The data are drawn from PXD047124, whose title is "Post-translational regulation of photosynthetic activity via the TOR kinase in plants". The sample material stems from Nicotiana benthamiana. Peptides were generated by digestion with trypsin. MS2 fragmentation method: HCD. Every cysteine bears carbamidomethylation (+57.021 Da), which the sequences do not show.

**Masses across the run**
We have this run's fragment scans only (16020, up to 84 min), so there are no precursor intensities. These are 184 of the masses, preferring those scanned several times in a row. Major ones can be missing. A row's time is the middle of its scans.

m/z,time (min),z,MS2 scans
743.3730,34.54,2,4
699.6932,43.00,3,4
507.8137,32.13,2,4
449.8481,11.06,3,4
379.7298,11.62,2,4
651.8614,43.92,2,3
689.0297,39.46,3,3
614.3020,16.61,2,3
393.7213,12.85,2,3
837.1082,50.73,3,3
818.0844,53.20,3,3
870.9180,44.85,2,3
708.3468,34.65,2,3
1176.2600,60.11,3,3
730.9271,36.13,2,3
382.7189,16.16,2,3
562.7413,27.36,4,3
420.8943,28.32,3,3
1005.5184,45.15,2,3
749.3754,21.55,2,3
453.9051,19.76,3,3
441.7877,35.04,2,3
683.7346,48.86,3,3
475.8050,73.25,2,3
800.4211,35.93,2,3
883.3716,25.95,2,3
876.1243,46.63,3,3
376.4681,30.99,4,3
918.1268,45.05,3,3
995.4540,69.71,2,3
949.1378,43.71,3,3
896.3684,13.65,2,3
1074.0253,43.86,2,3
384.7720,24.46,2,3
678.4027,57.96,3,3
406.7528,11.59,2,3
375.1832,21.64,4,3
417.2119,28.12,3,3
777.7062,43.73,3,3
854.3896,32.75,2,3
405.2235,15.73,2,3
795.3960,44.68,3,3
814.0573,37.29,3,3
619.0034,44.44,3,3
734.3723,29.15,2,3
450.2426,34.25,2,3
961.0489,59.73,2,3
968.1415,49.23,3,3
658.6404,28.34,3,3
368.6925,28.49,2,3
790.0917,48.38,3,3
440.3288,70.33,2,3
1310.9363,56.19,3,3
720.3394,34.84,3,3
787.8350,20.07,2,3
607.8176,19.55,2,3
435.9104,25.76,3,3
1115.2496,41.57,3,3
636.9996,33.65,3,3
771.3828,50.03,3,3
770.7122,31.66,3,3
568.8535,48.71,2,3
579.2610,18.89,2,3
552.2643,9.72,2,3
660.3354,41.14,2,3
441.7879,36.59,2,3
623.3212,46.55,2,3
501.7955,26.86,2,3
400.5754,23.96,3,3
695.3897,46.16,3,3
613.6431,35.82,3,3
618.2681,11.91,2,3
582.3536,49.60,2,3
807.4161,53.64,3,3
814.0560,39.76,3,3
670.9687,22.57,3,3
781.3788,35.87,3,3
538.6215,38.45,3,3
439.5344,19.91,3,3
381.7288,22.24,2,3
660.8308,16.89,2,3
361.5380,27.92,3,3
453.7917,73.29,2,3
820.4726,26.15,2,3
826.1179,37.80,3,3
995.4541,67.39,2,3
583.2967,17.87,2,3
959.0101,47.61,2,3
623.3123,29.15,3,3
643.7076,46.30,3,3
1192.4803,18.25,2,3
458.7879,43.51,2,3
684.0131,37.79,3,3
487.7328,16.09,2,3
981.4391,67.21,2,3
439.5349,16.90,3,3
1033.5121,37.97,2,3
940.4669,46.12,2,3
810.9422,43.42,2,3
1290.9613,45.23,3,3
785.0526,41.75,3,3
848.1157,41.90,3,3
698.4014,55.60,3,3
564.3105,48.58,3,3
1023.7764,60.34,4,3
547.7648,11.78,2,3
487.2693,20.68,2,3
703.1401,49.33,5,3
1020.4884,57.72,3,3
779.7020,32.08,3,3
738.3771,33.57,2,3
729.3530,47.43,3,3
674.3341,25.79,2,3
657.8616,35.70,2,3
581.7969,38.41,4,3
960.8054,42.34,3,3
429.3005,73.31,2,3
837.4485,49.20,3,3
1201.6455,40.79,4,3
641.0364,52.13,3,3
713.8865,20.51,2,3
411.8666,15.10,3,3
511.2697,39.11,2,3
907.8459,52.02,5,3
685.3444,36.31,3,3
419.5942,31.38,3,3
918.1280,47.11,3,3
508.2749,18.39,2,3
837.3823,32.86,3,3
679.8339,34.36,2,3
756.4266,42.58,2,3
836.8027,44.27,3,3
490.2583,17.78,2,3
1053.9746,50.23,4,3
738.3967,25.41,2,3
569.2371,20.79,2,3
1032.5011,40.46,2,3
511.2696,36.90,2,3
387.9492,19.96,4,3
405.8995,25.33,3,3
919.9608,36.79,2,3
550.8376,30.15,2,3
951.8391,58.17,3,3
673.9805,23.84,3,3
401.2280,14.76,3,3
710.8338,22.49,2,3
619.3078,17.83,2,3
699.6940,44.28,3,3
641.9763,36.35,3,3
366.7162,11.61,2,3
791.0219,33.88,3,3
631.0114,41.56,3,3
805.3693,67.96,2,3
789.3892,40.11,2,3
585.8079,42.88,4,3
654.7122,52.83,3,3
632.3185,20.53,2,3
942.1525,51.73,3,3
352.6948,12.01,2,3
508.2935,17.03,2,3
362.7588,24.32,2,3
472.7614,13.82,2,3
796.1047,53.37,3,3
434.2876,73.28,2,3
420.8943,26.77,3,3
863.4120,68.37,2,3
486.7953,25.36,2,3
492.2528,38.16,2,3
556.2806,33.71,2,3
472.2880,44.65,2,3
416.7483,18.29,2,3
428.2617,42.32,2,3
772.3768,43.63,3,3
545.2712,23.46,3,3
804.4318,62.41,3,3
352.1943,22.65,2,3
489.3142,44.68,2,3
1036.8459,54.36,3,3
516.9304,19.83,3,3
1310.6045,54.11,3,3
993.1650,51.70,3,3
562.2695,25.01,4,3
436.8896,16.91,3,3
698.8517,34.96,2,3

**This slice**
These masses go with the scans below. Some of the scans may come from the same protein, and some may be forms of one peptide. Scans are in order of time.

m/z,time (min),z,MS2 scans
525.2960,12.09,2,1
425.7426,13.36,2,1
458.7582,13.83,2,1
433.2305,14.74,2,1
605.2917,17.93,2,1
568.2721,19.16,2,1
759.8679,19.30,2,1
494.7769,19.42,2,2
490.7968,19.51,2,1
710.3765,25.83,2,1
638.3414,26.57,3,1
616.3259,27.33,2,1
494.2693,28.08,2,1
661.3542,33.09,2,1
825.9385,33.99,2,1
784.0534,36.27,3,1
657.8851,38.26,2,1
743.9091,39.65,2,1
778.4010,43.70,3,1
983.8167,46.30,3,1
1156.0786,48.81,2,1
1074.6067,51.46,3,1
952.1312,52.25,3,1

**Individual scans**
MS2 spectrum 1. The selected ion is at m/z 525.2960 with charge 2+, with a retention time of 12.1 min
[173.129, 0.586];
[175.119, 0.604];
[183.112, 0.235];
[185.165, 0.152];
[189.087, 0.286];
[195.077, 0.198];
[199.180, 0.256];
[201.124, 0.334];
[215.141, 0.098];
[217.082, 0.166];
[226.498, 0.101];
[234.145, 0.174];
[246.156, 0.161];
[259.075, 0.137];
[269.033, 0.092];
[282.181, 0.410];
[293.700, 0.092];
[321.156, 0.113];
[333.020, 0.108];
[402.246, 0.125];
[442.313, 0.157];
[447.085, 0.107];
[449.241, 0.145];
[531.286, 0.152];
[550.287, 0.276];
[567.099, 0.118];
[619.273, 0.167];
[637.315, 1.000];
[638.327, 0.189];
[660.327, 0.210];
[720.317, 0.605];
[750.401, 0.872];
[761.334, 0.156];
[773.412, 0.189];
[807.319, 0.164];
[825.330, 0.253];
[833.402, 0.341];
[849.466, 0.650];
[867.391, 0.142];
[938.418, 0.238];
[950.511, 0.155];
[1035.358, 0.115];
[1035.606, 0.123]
Leading candidate: VTVISTSQSK
How sure: firm, 99%
Protein: Probable mannitol dehydrogenase (LOC104216600, A0A1U7VSU3, Nicotiana sylvestris)
Annotated peaks: 637.315 (y6); 750.401 (y7); 849.466 (y8); 173.129 (a2); 282.181 (b3-18); 201.124 (b2); 189.087 (internal ST); 550.287 (y5); 183.112 (b2-18); 234.145 (y2); 950.511 (y9); 449.241 (y4)

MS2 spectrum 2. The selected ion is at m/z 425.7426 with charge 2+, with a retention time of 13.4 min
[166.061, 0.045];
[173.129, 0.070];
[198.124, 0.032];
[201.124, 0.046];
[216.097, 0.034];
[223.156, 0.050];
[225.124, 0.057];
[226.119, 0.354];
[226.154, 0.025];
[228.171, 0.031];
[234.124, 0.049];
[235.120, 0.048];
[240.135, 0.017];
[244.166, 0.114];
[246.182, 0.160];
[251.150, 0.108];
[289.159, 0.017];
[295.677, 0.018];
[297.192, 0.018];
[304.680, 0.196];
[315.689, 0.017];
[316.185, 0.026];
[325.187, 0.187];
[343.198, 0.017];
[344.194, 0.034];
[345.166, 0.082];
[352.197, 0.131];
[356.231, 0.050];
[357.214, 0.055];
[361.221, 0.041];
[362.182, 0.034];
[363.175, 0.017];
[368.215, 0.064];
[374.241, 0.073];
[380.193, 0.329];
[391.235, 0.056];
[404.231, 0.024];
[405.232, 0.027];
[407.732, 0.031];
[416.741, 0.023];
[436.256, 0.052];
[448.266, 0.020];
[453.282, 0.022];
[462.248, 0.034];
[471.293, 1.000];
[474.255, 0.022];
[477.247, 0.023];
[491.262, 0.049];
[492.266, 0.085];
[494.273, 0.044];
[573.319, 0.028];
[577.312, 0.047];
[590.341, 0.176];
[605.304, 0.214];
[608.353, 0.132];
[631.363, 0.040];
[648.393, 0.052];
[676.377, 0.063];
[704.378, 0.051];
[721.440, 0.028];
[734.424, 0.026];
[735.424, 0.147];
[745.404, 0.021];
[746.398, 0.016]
Leading candidate: [Acetyl]-SLHPQVK
How sure: firm, 99%
Protein: Co-chaperone protein p23 (LOC104220652, A0A1U7VU22, Nicotiana sylvestris)
Annotated peaks: 471.293 (y4); 226.119 (internal PQ); 380.193 (b3); 605.304 (b5); 304.680 (y5(2+)); 325.187 (internal PQV); 246.182 (y2); 608.353 (y5); 352.197 (a3); 251.150 (internal LH); 374.241 (y3); 676.377 (a6); 225.124 (b2-18); 357.214 (y3-17); 704.378 (b6); 356.231 (y3-18); 223.156 (internal LH-28); 235.120 (internal HP); 577.312 (a5); 361.221 (y6(2+)); 362.182 (b3-18); 462.248 (internal HPQV); 198.124 (internal PQ-28); 228.171 (y2-18); 721.440 (y6); 416.741 (p-18(2+)); 477.247 (b4); 453.282 (y4-18)

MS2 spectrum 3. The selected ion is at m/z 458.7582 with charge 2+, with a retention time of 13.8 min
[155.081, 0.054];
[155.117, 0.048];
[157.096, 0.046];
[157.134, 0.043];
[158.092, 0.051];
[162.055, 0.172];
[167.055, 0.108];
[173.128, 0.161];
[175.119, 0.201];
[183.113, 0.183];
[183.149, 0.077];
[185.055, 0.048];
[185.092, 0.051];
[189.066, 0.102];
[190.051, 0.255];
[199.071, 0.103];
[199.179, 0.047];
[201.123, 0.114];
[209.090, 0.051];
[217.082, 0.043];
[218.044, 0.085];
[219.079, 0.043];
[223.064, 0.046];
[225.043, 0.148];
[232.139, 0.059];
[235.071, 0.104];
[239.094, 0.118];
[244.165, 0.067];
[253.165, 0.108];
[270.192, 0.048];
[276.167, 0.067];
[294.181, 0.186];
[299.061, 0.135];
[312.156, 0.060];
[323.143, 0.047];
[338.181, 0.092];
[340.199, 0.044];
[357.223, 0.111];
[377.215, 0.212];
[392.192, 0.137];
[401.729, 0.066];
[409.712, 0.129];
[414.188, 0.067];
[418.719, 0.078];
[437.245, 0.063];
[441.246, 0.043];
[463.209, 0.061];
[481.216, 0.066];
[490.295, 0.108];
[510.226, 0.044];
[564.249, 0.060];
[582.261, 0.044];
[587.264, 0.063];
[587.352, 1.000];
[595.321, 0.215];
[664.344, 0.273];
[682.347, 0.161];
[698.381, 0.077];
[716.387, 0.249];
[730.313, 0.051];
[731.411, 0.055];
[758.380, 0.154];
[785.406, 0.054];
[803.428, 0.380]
Leading candidate: LSEPITTR
How sure: firm, 99%
Protein: Protein IQ-DOMAIN 32-like (LOC104248857, A0A1U7YK53, Nicotiana sylvestris)
Annotated peaks: 587.352 (y5); 803.428 (y7); 716.387 (y6); 377.215 (y3); 175.119 (y1); 294.181 (y5(2+)); 183.113 (b2-18); 173.128 (a2); 201.123 (b2); 490.295 (y4); 199.071 (internal SE-18); 698.381 (y6-18); 276.167 (y2); 312.156 (b3-18); 158.092 (y1-17); 217.082 (internal SE)

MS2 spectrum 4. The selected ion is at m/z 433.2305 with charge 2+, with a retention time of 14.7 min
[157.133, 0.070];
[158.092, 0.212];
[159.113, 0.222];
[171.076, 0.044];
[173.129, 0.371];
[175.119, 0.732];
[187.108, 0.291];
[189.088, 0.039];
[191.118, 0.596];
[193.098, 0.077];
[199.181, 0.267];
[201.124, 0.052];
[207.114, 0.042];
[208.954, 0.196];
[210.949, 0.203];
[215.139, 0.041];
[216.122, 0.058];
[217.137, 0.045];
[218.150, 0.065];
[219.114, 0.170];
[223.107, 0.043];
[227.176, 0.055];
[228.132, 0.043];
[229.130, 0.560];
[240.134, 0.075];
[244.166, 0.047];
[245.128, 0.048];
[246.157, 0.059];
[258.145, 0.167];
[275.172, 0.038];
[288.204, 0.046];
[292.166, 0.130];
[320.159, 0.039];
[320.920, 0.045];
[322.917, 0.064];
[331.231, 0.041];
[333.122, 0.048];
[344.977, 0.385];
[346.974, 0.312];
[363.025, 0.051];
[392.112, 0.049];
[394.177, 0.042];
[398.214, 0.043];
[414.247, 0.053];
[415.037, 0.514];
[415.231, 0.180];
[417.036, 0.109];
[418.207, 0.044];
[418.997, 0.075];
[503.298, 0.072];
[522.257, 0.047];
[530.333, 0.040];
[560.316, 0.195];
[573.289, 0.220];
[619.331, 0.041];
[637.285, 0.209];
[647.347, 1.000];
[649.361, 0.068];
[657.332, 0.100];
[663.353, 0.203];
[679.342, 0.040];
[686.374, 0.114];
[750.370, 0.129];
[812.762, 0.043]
Leading candidate: AFSGLQSR
How sure: good, 90%
Protein: Phosphate transporter PHO1 homolog 9 (LOC107822632, A0A1S4CTV1, Nicotiana tabacum)
Annotated peaks: 647.347 (y6); 175.119 (y1); 191.118 (a2); 158.092 (y1-17); 560.316 (y5); 219.114 (b2); 258.145 (internal SGL); 240.134 (internal SGL-18); 503.298 (y4); 245.128 (y2-17)

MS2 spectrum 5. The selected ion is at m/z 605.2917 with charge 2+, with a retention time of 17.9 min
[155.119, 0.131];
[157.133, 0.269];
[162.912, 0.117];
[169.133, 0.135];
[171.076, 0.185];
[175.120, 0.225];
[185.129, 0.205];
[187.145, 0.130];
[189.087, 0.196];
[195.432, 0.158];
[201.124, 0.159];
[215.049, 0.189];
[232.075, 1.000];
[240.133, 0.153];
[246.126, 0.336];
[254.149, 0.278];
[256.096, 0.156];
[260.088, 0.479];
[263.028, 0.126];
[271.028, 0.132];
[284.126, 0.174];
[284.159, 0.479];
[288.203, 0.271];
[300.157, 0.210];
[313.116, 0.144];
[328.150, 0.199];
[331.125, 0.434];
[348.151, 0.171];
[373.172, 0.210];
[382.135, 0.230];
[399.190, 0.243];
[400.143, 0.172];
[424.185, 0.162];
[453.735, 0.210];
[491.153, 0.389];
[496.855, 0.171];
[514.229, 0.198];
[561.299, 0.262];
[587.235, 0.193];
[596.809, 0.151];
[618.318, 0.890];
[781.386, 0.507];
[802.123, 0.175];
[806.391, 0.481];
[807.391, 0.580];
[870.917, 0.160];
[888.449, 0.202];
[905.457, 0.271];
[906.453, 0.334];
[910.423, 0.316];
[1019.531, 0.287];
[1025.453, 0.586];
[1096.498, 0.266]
Leading candidate: LADEYGSGEIR
How sure: good, 85%
Next best: LADEYGSGELR [speculative, 15%]
I/L variants: identical fragment masses.
Protein: Ferredoxin--nitrite reductase, chloroplastic (nii3, Q76KB0, Nicotiana tabacum)
Annotated peaks, taking the likeliest candidate: 618.318 (y6); 1025.453 (y9); 781.386 (y7); 331.125 (internal GSGE); 910.423 (y8); 288.203 (y2); 157.133 (a2); 1096.498 (y10); 561.299 (y5); 175.120 (y1); 300.157 (b3); 185.129 (b2)

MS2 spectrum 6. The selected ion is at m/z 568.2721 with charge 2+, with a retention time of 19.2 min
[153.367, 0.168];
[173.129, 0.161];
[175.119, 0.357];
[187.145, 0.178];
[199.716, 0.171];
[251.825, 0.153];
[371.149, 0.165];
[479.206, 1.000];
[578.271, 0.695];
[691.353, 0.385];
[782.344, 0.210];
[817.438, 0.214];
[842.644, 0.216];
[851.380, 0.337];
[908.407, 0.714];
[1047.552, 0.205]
Leading candidate: AGVGCLVGSCR
How sure: firm, 99%
Protein: Probable mannitol dehydrogenase (LOC104216600, A0A1U7VSU3, Nicotiana sylvestris)
Annotated peaks: 479.206 (y4); 908.407 (y8); 578.271 (y5); 691.353 (y6); 175.119 (y1); 851.380 (y7)

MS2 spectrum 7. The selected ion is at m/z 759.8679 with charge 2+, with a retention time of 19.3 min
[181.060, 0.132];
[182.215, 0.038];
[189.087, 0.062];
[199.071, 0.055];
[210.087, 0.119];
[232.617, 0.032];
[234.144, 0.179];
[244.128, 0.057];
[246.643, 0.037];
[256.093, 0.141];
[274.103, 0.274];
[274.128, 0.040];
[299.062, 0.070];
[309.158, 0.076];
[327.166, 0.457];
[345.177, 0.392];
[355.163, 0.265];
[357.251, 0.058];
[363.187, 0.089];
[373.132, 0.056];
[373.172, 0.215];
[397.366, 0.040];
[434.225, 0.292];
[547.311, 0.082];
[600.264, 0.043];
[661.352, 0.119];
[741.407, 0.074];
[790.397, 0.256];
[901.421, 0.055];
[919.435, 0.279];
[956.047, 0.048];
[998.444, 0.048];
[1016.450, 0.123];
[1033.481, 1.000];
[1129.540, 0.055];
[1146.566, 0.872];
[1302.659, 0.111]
Leading candidate: ESGVINEENIAESK
How sure: firm, 99%
Protein: ATP synthase subunit beta, chloroplastic (atpB, Q3C1J5, Nicotiana sylvestris)
Annotated peaks: 1033.481 (y9); 1146.566 (y10); 345.177 (y3-18); 434.225 (y4); 919.435 (y8); 274.103 (b3); 355.163 (b4-18); 790.397 (y7); 373.172 (b4); 234.144 (y2); 256.093 (b3-18); 1016.450 (y9-17); 661.352 (y6); 1302.659 (y12); 363.187 (y3); 547.311 (y5); 189.087 (a2); 244.128 (internal SGV); 901.421 (y8-18); 1129.540 (y10-17); 199.071 (b2-18)

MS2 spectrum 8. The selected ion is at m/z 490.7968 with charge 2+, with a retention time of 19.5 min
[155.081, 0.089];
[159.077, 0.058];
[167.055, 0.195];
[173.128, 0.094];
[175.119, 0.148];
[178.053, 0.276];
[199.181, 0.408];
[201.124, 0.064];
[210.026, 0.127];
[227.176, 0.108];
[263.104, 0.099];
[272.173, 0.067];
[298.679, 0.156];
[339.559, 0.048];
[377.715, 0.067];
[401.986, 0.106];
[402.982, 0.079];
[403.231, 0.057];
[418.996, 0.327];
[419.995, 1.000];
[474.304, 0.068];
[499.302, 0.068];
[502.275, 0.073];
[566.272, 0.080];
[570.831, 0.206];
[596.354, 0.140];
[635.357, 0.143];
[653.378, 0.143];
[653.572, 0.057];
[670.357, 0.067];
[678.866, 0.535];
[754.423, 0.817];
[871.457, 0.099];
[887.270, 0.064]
Leading candidate: LITGPQVPR
How sure: firm, 99%
Protein: Protein FAM63B (LOC104222487, A0A1U7WCS4, Nicotiana sylvestris)
Annotated peaks: 754.423 (y7); 199.181 (a2); 298.679 (y5(2+)); 175.119 (y1); 653.378 (y6); 596.354 (y5); 227.176 (b2); 499.302 (y4); 272.173 (y2); 377.715 (y7(2+))

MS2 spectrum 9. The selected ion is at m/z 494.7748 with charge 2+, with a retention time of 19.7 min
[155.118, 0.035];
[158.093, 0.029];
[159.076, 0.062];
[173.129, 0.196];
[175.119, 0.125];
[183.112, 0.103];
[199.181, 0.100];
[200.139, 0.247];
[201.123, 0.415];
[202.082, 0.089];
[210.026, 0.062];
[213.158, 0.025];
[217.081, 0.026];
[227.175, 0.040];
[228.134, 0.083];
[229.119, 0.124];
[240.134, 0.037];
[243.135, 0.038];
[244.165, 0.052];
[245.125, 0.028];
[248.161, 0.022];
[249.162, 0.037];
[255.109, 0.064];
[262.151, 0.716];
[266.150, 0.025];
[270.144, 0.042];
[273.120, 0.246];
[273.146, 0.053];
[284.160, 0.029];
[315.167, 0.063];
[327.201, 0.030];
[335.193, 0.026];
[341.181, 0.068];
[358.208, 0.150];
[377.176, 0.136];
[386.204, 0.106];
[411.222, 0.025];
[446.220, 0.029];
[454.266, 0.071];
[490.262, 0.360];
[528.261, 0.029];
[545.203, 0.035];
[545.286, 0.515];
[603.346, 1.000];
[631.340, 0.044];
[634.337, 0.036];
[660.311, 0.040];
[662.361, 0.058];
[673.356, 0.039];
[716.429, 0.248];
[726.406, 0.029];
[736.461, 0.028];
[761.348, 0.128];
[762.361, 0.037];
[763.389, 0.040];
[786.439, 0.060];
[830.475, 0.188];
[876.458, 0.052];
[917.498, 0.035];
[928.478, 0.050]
Leading candidate: ASNILLDSR
How sure: firm, 99%
Protein: Cysteine-rich receptor-like protein kinase 2 (LOC104211787, A0A1U7V2N4, Nicotiana sylvestris)
Annotated peaks: 603.346 (y5); 262.151 (y2); 201.123 (internal LD-28); 490.262 (y4); 716.429 (y6); 200.139 (internal NI-28); 273.120 (b3); 830.475 (y7); 358.208 (a4); 377.176 (y3); 175.119 (y1); 229.119 (internal LD); 386.204 (b4); 199.181 (internal IL-28); 202.082 (internal SN); 228.134 (internal NI); 255.109 (b3-18); 315.167 (internal SNI); 159.076 (b2); 227.175 (internal IL); 917.498 (y8); 158.093 (y1-17); 245.125 (a3)

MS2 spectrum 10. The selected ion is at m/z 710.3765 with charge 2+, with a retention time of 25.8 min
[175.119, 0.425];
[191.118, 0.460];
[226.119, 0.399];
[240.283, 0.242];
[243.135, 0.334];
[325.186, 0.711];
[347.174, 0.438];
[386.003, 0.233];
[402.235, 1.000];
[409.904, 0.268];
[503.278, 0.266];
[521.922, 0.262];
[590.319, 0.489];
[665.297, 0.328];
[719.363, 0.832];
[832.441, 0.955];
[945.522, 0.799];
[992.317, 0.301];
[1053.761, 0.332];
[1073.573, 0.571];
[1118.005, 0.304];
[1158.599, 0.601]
Leading candidate: FAQQLLESTPGTK
How sure: firm, 99%
Protein: Protein IQ-DOMAIN 32-like (LOC104248857, A0A1U7YK53, Nicotiana sylvestris)
Annotated peaks: 402.235 (y4); 832.441 (y8); 719.363 (y7); 945.522 (y9); 1073.573 (y10); 590.319 (y6); 191.118 (a2); 347.174 (b3); 243.135 (internal LE); 503.278 (y5)

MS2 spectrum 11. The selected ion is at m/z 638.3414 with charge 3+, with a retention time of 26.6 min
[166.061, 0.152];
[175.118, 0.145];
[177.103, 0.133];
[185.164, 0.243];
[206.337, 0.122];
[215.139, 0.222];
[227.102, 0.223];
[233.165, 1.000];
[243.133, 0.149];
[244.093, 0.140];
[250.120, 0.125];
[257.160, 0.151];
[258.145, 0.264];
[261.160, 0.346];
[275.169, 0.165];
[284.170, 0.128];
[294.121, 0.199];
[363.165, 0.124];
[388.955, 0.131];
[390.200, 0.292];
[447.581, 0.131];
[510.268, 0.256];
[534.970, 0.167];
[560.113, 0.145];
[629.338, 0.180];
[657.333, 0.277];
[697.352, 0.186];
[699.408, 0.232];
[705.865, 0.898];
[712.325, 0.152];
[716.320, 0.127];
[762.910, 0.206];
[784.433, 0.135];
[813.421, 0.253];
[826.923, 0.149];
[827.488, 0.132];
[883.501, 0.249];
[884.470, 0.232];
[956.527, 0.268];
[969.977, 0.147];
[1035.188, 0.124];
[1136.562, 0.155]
Leading candidate: FIELPENNEKPIVDQK
How sure: firm, 99%
Protein: Vesicle-associated protein 4-1-like (LOC104217252, A0A1U7VLA9, Nicotiana sylvestris)
Annotated peaks: 233.165 (a2); 705.865 (y12(2+)); 261.160 (b2); 390.200 (b3); 657.333 (y11(2+)); 956.527 (y8); 258.145 (y2-17); 699.408 (y6); 227.102 (internal PE); 215.139 (internal IE-28); 697.352 (y12-17(2+)); 275.169 (y2); 712.325 (internal PENNEK); 257.160 (y2-18); 243.133 (internal IE); 826.923 (y14(2+)); 244.093 (internal EN); 827.488 (y7)

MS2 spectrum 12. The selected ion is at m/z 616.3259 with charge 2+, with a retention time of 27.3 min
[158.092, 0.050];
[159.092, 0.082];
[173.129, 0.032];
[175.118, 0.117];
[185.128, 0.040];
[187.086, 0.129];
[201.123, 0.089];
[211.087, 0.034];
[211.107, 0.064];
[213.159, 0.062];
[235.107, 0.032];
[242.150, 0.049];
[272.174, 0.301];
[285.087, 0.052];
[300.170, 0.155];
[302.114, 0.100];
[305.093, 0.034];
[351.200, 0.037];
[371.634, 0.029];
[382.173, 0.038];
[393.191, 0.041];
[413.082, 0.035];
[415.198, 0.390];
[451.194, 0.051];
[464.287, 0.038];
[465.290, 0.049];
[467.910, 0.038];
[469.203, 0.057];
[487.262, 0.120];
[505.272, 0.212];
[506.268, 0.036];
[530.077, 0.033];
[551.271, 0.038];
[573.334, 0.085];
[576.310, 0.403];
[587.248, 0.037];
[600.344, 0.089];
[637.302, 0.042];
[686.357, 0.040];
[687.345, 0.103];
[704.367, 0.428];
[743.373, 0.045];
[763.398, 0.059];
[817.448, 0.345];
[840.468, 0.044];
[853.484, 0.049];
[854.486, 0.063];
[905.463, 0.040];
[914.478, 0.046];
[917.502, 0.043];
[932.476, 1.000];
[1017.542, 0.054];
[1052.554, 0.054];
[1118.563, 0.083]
Leading candidate: LWDLQAGTTAR
How sure: firm, 99%
Protein: Guanine nucleotide-binding protein subunit beta-like protein (LOC104225937, A0A1U7WN71, Nicotiana sylvestris)
Annotated peaks: 932.476 (y9); 704.367 (y7); 576.310 (y6); 415.198 (b3); 817.448 (y8); 272.174 (a2); 505.272 (y5); 300.170 (b2); 487.262 (y5-18); 175.118 (y1); 687.345 (y7-17); 302.114 (internal WD); 1118.563 (y10); 159.092 (Imm-W); 158.092 (y1-17); 242.150 (internal LQ); 686.357 (y7-18); 551.271 (y10-17(2+))

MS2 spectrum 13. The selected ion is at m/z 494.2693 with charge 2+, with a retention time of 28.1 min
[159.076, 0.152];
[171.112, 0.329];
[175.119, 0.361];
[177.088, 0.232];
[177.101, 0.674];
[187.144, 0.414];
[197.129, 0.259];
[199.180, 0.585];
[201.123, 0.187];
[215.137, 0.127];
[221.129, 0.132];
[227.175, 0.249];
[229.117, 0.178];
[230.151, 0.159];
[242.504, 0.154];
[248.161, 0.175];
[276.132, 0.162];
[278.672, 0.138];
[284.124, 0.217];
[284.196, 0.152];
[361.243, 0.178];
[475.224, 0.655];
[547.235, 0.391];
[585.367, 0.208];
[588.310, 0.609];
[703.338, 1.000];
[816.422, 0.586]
Leading candidate: GLLDLGQDR selected as M+1
How sure: firm, 99%
Protein: Uncharacterized protein LOC104231263 isoform X1 (LOC104231263, A0A1U7X7S8, Nicotiana sylvestris)
Annotated peaks: 703.338 (y6); 475.224 (y4); 588.310 (y5); 816.422 (y7); 199.180 (internal LL-28); 175.119 (y1); 171.112 (b2); 227.175 (internal LL); 201.123 (internal LD-28); 229.117 (internal LD); 284.196 (b3)

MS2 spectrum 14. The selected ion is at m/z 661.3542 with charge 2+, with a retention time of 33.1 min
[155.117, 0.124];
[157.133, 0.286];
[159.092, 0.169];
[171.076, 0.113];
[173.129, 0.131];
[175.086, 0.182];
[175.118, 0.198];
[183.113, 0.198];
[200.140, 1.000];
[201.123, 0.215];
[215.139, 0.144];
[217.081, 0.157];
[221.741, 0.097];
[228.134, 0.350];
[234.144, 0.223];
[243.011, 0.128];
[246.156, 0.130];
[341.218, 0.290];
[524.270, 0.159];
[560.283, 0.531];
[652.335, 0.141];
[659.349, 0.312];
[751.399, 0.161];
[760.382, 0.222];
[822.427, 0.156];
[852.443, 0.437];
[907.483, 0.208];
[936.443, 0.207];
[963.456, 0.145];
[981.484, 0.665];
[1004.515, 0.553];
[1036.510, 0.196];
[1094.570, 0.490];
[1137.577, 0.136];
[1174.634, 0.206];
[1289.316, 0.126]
Leading candidate: NLLETVQFETK
How sure: firm, 99%
Protein: Protein IQ-DOMAIN 32-like (LOC104248857, A0A1U7YK53, Nicotiana sylvestris)
Annotated peaks: 200.140 (a2); 981.484 (y8); 1094.570 (y9); 852.443 (y7); 228.134 (b2); 341.218 (b3); 201.123 (internal TV); 183.113 (internal TV-18); 751.399 (y6); 524.270 (y4); 652.335 (y5); 173.129 (internal TV-28)

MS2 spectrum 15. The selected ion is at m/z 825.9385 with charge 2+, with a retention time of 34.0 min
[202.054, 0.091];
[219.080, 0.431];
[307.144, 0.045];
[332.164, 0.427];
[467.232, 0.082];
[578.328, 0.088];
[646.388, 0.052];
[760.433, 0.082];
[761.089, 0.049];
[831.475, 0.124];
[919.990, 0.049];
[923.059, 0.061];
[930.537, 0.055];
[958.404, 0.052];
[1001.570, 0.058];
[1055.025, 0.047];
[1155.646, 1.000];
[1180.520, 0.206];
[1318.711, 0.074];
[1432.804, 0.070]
Leading candidate: AM[Oxidation]LYPGAVANGLITSR selected as M+1
How sure: firm, 99%
Protein: Uncharacterized protein LOC104210274 (LOC104210274, A0A1U7V5C6, Nicotiana sylvestris)
Annotated peaks: 1155.646 (y12); 219.080 (b2); 332.164 (b3); 831.475 (y8); 578.328 (y12(2+)); 760.433 (y7); 1318.711 (y13); 1001.570 (y10); 930.537 (y9); 646.388 (y6)

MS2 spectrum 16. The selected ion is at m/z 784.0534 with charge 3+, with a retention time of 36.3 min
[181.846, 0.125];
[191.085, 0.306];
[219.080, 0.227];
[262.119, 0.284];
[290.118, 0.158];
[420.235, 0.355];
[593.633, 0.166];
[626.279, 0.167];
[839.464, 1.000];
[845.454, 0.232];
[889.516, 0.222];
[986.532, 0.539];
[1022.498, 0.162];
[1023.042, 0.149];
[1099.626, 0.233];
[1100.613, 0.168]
Leading candidate: M[Oxidation]AAQDQPHENLIFPEEVLPR
How sure: good, 90%
Protein: Photosystem II D2 protein (psbD, Q3C1I4, Nicotiana sylvestris)
Annotated peaks: 839.464 (y7); 986.532 (y8); 420.235 (y7(2+)); 191.085 (a2); 1099.626 (y9); 845.454 (y14(2+)); 219.080 (b2); 626.279 (b11(2+)); 290.118 (b3)

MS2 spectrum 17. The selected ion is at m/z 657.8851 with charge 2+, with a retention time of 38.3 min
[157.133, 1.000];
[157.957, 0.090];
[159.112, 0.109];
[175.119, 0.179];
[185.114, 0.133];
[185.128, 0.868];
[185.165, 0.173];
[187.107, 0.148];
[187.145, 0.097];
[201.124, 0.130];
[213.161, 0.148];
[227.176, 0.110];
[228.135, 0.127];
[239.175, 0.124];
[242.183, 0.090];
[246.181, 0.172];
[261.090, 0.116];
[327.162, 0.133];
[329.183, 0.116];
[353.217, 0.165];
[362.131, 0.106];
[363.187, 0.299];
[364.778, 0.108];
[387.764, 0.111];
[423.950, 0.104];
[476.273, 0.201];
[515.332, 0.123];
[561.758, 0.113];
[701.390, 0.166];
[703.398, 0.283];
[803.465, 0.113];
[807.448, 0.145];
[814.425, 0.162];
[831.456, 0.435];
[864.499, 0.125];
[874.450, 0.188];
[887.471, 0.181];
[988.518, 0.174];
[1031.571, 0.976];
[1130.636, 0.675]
Leading candidate: AIVSLQNLLSEK
How sure: firm, 99%
Protein: a variant or close relative of Carbonic anhydrase (A0A286RNF7, Nicotiana benthamiana)
Annotated peaks: 157.133 (a2); 1031.571 (y9); 185.128 (b2); 1130.636 (y10); 831.456 (y7); 363.187 (y3); 703.398 (y6); 476.273 (y4); 185.165 (internal IV-28); 353.217 (b4-18); 814.425 (y7-17); 213.161 (internal IV); 187.107 (internal VS); 201.124 (internal SL); 228.135 (internal NL); 329.183 (internal SLQ); 227.176 (internal LL); 159.112 (internal VS-28)

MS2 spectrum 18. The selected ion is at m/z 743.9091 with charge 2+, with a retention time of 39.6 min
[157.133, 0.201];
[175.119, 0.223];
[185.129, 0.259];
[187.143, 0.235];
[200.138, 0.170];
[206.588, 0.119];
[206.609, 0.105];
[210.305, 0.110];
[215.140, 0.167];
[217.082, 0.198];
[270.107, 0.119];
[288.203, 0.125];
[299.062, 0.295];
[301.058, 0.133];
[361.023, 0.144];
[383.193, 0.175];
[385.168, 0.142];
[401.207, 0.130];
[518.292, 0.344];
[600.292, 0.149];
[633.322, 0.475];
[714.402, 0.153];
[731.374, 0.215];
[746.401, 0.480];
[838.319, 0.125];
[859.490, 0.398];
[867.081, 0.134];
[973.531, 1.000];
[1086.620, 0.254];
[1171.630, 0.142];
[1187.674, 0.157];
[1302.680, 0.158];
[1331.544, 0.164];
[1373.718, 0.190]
Leading candidate: LADTLNLIDTIER
How sure: firm, 99%
Protein: 5-epi-aristolochene synthase (EAS3, Q40577, Nicotiana tabacum)
Annotated peaks: 973.531 (y8); 746.401 (y6); 633.322 (y5); 859.490 (y7); 518.292 (y4); 185.129 (b2); 1086.620 (y9); 187.143 (internal TL-28); 175.119 (y1); 157.133 (a2); 217.082 (internal DT); 1373.718 (y12); 383.193 (b4-18); 215.140 (internal TL); 1302.680 (y11); 1187.674 (y10); 401.207 (b4)

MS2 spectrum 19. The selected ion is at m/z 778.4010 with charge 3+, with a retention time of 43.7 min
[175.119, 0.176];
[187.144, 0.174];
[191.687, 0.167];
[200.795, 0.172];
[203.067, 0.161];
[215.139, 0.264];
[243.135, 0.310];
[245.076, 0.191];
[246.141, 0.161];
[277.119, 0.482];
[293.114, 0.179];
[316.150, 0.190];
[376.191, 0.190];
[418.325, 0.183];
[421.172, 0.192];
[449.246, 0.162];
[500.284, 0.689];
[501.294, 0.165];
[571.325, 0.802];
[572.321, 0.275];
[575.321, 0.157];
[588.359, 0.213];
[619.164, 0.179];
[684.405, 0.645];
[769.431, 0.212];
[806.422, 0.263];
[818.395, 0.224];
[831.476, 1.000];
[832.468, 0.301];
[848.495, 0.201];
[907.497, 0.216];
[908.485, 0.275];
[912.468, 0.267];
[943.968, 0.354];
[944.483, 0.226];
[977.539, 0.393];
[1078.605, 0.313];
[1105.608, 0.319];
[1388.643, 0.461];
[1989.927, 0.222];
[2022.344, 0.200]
Leading candidate: no reliable match

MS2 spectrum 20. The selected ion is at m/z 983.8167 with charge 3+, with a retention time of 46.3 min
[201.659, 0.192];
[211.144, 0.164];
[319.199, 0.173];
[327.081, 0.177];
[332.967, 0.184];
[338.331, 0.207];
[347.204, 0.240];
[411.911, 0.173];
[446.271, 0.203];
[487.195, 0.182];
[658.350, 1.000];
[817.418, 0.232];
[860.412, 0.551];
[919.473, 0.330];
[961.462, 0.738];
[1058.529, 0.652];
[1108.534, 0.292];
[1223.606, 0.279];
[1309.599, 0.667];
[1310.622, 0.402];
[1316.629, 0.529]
Leading candidate: SQQLVM[Oxidation]EANGLEPLLSNFTSDPDVTAR selected as M+1
How sure: good, 85%
Protein: a variant or close relative of Uncharacterized protein LOC104231263 isoform X1 (LOC104231263, A0A1U7X7S8, Nicotiana sylvestris)
Annotated peaks: 658.350 (y6); 961.462 (y9); 1309.599 (y12); 860.412 (y8); 1316.629 (b12); 1108.534 (y10); 347.204 (y3); 446.271 (y4); 211.144 (internal PL)

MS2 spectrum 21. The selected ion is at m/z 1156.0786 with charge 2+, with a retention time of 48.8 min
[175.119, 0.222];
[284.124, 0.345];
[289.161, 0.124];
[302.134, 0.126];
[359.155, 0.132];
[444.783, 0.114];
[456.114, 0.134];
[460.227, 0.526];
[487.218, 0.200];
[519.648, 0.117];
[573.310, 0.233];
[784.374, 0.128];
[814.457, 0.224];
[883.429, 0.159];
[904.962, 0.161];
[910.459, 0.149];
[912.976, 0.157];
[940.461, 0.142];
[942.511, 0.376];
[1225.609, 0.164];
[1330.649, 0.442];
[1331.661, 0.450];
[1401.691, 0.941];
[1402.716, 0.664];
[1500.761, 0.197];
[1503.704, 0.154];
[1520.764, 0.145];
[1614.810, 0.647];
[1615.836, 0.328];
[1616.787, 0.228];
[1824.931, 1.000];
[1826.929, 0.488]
Leading candidate: DSVGQPINVACEVQQLLGNNR
How sure: firm, 99%
Protein: ATP synthase subunit beta, chloroplastic (atpB, Q3C1J5, Nicotiana sylvestris)
Annotated peaks: 1824.931 (y16); 1401.691 (y12); 1614.810 (y14); 460.227 (y4); 1331.661 (y11 13C); 1330.649 (y11); 942.511 (y8); 284.124 (b3-18); 573.310 (y5); 814.457 (y7); 175.119 (y1); 487.218 (b5); 1500.761 (y13); 912.976 (y16(2+)); 910.459 (b9); 359.155 (b4); 302.134 (b3); 289.161 (y2)

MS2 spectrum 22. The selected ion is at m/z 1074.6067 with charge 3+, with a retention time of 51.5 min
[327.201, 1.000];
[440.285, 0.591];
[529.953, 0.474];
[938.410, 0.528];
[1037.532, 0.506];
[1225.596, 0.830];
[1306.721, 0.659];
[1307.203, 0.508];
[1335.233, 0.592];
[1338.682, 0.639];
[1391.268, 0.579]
Leading candidate: unknown

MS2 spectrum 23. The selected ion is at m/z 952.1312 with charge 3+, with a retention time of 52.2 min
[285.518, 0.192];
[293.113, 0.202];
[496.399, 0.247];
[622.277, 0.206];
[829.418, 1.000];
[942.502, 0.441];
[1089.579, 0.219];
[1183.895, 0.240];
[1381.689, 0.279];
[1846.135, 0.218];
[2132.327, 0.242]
Leading candidate: LLGCSCSGPESLLVYEFLPNQSLDR
How sure: tentative, 60%
Protein: Cysteine-rich receptor-like protein kinase 2 (LOC104211787, A0A1U7V2N4, Nicotiana sylvestris), if the peptide is right
Annotated peaks: 829.418 (y7); 942.502 (y8); 1381.689 (y11); 1089.579 (y9); 293.113 (internal YE)

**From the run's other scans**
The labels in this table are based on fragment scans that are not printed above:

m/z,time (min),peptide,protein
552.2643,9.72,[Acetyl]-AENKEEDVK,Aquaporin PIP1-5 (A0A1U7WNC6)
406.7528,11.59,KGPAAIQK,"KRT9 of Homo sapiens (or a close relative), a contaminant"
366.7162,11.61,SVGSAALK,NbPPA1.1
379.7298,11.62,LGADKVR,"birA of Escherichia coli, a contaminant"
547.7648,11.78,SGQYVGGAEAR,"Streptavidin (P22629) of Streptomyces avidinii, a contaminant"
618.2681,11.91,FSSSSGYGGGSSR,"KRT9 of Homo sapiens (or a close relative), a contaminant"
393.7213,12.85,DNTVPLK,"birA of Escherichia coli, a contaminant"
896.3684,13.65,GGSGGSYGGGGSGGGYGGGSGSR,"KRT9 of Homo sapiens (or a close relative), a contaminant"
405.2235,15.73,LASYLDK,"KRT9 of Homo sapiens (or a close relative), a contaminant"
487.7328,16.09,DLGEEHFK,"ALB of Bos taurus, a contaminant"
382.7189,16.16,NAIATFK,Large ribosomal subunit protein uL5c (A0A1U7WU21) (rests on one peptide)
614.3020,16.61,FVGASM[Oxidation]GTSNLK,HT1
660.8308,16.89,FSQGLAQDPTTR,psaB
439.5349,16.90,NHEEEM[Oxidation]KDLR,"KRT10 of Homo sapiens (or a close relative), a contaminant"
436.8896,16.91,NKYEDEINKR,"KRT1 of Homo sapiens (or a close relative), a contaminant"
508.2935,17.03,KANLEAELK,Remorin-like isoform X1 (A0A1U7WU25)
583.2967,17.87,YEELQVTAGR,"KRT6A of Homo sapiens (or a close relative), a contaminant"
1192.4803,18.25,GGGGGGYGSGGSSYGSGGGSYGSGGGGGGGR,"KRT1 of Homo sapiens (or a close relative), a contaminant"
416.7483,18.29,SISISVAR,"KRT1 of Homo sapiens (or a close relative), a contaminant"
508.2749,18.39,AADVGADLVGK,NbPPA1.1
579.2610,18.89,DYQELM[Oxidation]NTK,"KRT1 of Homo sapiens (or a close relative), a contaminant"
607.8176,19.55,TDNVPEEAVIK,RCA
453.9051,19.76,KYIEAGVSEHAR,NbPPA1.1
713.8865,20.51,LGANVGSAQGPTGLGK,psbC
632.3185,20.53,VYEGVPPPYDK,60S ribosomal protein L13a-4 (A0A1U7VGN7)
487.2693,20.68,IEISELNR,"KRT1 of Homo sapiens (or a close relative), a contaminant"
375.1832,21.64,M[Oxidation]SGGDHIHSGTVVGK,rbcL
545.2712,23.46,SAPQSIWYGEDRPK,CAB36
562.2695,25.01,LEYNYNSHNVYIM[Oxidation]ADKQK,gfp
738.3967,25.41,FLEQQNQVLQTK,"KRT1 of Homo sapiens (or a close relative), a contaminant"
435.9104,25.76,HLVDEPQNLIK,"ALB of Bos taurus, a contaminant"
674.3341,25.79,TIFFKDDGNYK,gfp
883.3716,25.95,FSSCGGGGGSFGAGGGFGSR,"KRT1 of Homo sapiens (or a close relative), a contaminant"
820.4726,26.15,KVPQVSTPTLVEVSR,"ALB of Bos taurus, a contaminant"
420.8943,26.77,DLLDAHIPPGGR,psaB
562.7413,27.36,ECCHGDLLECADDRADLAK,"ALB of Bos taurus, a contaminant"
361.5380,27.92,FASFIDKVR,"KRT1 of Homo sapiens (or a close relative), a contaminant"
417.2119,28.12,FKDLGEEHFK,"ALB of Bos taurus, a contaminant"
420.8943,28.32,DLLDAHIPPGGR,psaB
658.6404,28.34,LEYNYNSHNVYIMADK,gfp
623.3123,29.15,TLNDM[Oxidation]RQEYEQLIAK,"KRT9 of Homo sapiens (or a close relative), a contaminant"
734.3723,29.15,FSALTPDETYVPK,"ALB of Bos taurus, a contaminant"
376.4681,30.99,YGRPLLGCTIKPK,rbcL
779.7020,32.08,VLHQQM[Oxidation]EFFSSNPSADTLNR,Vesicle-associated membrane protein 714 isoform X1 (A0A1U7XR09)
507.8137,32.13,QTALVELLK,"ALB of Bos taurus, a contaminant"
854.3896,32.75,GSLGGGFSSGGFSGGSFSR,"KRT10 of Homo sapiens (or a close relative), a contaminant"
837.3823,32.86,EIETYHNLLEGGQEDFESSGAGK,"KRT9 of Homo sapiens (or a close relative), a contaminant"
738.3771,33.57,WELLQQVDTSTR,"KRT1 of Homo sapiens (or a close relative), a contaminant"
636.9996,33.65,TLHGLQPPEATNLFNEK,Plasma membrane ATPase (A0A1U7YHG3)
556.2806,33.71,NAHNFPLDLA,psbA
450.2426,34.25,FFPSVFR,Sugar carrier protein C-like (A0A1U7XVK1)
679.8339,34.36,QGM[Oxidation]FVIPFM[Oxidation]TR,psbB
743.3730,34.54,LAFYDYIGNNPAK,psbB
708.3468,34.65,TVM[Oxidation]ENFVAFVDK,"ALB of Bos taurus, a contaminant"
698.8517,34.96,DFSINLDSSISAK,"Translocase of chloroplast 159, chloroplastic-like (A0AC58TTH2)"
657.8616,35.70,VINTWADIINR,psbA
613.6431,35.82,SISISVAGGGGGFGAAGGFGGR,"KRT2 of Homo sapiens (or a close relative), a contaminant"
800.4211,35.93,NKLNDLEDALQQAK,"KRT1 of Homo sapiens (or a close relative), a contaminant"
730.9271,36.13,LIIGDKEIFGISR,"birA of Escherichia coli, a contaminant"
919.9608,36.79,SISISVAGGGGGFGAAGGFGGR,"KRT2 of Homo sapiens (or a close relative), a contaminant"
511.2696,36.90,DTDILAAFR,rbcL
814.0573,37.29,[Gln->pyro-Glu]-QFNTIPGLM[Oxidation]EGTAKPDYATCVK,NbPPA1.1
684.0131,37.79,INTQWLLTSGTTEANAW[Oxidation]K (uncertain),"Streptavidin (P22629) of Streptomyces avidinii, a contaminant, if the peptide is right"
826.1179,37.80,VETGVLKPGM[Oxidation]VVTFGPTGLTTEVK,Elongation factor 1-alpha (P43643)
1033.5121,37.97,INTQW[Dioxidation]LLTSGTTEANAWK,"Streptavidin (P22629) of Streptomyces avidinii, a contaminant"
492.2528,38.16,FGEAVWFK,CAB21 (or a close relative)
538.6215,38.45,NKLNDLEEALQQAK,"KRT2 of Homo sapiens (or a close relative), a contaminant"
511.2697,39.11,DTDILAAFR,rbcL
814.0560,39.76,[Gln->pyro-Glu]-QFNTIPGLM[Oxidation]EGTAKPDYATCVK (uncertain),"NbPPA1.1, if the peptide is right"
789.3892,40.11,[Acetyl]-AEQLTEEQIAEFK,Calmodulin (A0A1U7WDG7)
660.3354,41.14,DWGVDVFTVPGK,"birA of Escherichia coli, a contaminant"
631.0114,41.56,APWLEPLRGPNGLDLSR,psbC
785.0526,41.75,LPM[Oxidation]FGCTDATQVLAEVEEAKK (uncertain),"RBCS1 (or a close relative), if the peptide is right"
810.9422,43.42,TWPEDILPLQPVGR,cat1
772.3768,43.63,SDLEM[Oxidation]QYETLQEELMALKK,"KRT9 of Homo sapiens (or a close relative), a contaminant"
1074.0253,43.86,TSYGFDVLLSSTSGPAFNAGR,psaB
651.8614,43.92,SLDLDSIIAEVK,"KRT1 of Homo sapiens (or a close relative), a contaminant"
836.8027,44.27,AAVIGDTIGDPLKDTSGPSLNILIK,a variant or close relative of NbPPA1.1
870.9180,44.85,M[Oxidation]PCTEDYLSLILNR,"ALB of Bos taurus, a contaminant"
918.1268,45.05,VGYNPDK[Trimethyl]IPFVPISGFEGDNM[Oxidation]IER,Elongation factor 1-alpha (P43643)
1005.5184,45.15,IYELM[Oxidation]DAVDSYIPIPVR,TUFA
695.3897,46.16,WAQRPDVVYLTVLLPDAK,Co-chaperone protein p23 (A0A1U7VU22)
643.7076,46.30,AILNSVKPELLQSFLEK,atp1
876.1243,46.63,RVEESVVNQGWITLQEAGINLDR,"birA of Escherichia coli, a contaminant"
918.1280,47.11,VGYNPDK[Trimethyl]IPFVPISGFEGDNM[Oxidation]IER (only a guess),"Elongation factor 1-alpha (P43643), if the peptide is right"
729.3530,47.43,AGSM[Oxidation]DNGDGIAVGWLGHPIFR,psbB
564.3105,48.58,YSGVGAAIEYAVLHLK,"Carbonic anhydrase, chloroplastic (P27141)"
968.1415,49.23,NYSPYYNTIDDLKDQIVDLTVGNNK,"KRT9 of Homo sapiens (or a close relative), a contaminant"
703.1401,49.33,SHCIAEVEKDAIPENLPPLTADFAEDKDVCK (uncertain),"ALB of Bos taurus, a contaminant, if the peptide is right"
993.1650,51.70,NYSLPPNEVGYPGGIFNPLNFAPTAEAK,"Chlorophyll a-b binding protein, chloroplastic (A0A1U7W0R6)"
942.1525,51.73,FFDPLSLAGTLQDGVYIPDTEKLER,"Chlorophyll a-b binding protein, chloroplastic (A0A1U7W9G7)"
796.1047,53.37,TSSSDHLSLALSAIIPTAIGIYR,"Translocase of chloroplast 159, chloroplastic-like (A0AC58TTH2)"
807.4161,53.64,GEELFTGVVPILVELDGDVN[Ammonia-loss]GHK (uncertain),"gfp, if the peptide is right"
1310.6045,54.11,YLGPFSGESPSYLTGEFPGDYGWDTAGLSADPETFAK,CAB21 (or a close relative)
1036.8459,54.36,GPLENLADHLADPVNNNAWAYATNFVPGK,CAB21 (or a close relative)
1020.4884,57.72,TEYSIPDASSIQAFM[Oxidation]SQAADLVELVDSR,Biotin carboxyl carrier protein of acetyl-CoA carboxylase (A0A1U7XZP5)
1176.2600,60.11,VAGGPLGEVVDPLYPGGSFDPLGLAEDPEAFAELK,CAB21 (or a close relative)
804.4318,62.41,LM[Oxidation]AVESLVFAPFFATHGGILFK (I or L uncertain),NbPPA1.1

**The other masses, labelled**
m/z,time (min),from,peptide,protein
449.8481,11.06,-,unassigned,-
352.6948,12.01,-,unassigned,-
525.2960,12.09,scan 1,VTVISTSQSK,Probable mannitol dehydrogenase (A0A1U7VSU3)
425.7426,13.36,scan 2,[Acetyl]-SLHPQVK,Co-chaperone protein p23 (A0A1U7VU22)
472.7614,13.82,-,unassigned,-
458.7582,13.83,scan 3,LSEPITTR,Protein IQ-DOMAIN 32-like (A0A1U7YK53)
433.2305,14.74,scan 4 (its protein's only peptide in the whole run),AFSGLQSR,Phosphate transporter PHO1 homolog 9 (A0A1S4CTV1) (rests on one peptide)
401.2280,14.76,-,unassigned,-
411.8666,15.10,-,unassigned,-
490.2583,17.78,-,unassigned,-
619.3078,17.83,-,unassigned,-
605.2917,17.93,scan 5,LADEYGSGEIR,nii3
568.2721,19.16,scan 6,AGVGCLVGSCR,Probable mannitol dehydrogenase (A0A1U7VSU3)
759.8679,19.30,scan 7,ESGVINEENIAESK,atpB
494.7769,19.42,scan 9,ASNILLDSR,Cysteine-rich receptor-like protein kinase 2 (A0A1U7V2N4)
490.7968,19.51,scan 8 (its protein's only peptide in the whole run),LITGPQVPR,Protein FAM63B (A0A1U7WCS4) (rests on one peptide)
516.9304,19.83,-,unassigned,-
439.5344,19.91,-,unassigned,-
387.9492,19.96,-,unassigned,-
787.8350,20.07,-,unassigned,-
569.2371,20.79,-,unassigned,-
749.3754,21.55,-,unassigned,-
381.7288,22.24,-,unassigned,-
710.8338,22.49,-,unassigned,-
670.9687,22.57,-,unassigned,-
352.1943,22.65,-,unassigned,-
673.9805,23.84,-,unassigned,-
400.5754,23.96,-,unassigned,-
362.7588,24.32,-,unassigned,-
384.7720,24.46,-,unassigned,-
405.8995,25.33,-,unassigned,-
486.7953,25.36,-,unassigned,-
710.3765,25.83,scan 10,FAQQLLESTPGTK,Protein IQ-DOMAIN 32-like (A0A1U7YK53)
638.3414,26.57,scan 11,FIELPENNEKPIVDQK,Vesicle-associated protein 4-1-like (A0A1U7VLA9)
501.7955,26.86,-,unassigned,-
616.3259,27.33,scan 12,LWDLQAGTTAR,Guanine nucleotide-binding protein subunit beta-like protein (A0A1U7WN71)
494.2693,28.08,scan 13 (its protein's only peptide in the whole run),GLLDLGQDR selected as M+1,Uncharacterized protein LOC104231263 isoform X1 (A0A1U7X7S8) (rests on one peptide)
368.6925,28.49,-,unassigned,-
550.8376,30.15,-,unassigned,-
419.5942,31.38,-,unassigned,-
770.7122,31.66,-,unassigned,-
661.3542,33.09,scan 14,NLLETVQFETK,Protein IQ-DOMAIN 32-like (A0A1U7YK53)
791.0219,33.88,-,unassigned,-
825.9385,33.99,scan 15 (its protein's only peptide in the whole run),AM[Oxidation]LYPGAVANGLITSR selected as M+1,Uncharacterized protein LOC104210274 (A0A1U7V5C6) (rests on one peptide)
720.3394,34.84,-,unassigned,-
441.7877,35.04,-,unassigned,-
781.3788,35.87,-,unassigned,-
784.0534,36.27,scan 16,M[Oxidation]AAQDQPHENLIFPEEVLPR,psbD
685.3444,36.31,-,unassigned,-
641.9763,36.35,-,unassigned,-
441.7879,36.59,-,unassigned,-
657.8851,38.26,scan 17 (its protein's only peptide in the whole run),AIVSLQNLLSEK,a variant or close relative of Carbonic anhydrase (A0A286RNF7) (rests on one peptide)
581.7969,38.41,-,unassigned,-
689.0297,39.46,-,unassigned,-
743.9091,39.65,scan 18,LADTLNLIDTIER,EAS3
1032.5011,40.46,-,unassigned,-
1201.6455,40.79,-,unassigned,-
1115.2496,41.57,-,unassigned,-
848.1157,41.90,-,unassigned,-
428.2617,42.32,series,"likely an ethoxylated polymer, one of a series with steps of C2H4O",-
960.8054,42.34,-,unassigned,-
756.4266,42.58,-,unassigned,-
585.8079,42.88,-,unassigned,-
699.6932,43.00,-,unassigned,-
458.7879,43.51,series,"likely an ethoxylated polymer, one of a series with steps of C2H4O",-
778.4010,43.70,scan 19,unassigned,-
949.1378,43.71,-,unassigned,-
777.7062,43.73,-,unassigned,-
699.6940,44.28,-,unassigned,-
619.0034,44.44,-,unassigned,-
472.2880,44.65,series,"likely an ethoxylated polymer, one of a series with steps of C2H4O",-
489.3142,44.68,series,"likely an ethoxylated polymer, one of a series with steps of C2H4O",-
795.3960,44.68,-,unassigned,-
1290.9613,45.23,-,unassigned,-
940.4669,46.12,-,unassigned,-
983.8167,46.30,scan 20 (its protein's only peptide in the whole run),SQQLVM[Oxidation]EANGLEPLLSNFTSDPDVTAR selected as M+1,a variant or close relative of Uncharacterized protein LOC104231263 isoform X1 (A0A1U7X7S8) (rests on one peptide)
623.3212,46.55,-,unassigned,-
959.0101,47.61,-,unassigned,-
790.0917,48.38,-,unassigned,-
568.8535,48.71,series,"likely an ethoxylated polymer, one of a series with steps of C2H4O",-
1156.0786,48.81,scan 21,DSVGQPINVACEVQQLLGNNR,atpB
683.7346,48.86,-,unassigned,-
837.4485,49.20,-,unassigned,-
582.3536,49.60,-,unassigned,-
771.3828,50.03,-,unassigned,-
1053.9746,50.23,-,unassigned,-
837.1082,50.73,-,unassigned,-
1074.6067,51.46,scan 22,unassigned,-
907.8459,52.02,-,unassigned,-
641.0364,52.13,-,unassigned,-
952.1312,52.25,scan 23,LLGCSCSGPESLLVYEFLPNQSLDR (uncertain),"Cysteine-rich receptor-like protein kinase 2 (A0A1U7V2N4), if the peptide is right"
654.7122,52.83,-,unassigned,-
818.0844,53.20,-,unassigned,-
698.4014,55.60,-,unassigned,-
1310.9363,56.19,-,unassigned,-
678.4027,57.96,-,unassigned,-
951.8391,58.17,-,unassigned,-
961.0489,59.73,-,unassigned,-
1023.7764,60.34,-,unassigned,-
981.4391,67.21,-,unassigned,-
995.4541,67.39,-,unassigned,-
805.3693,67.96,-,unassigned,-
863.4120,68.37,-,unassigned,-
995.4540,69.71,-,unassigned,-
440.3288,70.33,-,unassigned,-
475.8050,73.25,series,"likely an ethoxylated polymer, one of a series with steps of C2H4O",-
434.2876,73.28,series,"likely an ethoxylated polymer, one of a series with steps of C2H4O",-
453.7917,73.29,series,"likely an ethoxylated polymer, one of a series with steps of C2H4O",-
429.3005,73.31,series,"likely an ethoxylated polymer, one of a series with steps of C2H4O",-

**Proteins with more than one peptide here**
- Scans 1 and 6: 2 peptides of Probable mannitol dehydrogenase (LOC104216600, A0A1U7VSU3, Nicotiana sylvestris). These scans cover residues 94-104 and 210-219 of its 360 residues.
- Scans 3, 10 and 14: 3 peptides of Protein IQ-DOMAIN 32-like (LOC104248857, A0A1U7YK53, Nicotiana sylvestris). These scans cover residues 101-108, 221-233 and 284-294 of its 753 residues.
- Scans 7 and 21: 2 peptides of ATP synthase subunit beta, chloroplastic (atpB, Q3C1J5, Nicotiana sylvestris). These scans cover residues 53-73 and 218-231 of its 498 residues.
- Scans 13 and 20: 2 peptides of Uncharacterized protein LOC104231263 isoform X1 (LOC104231263, A0A1U7X7S8, Nicotiana sylvestris) or of its close relatives.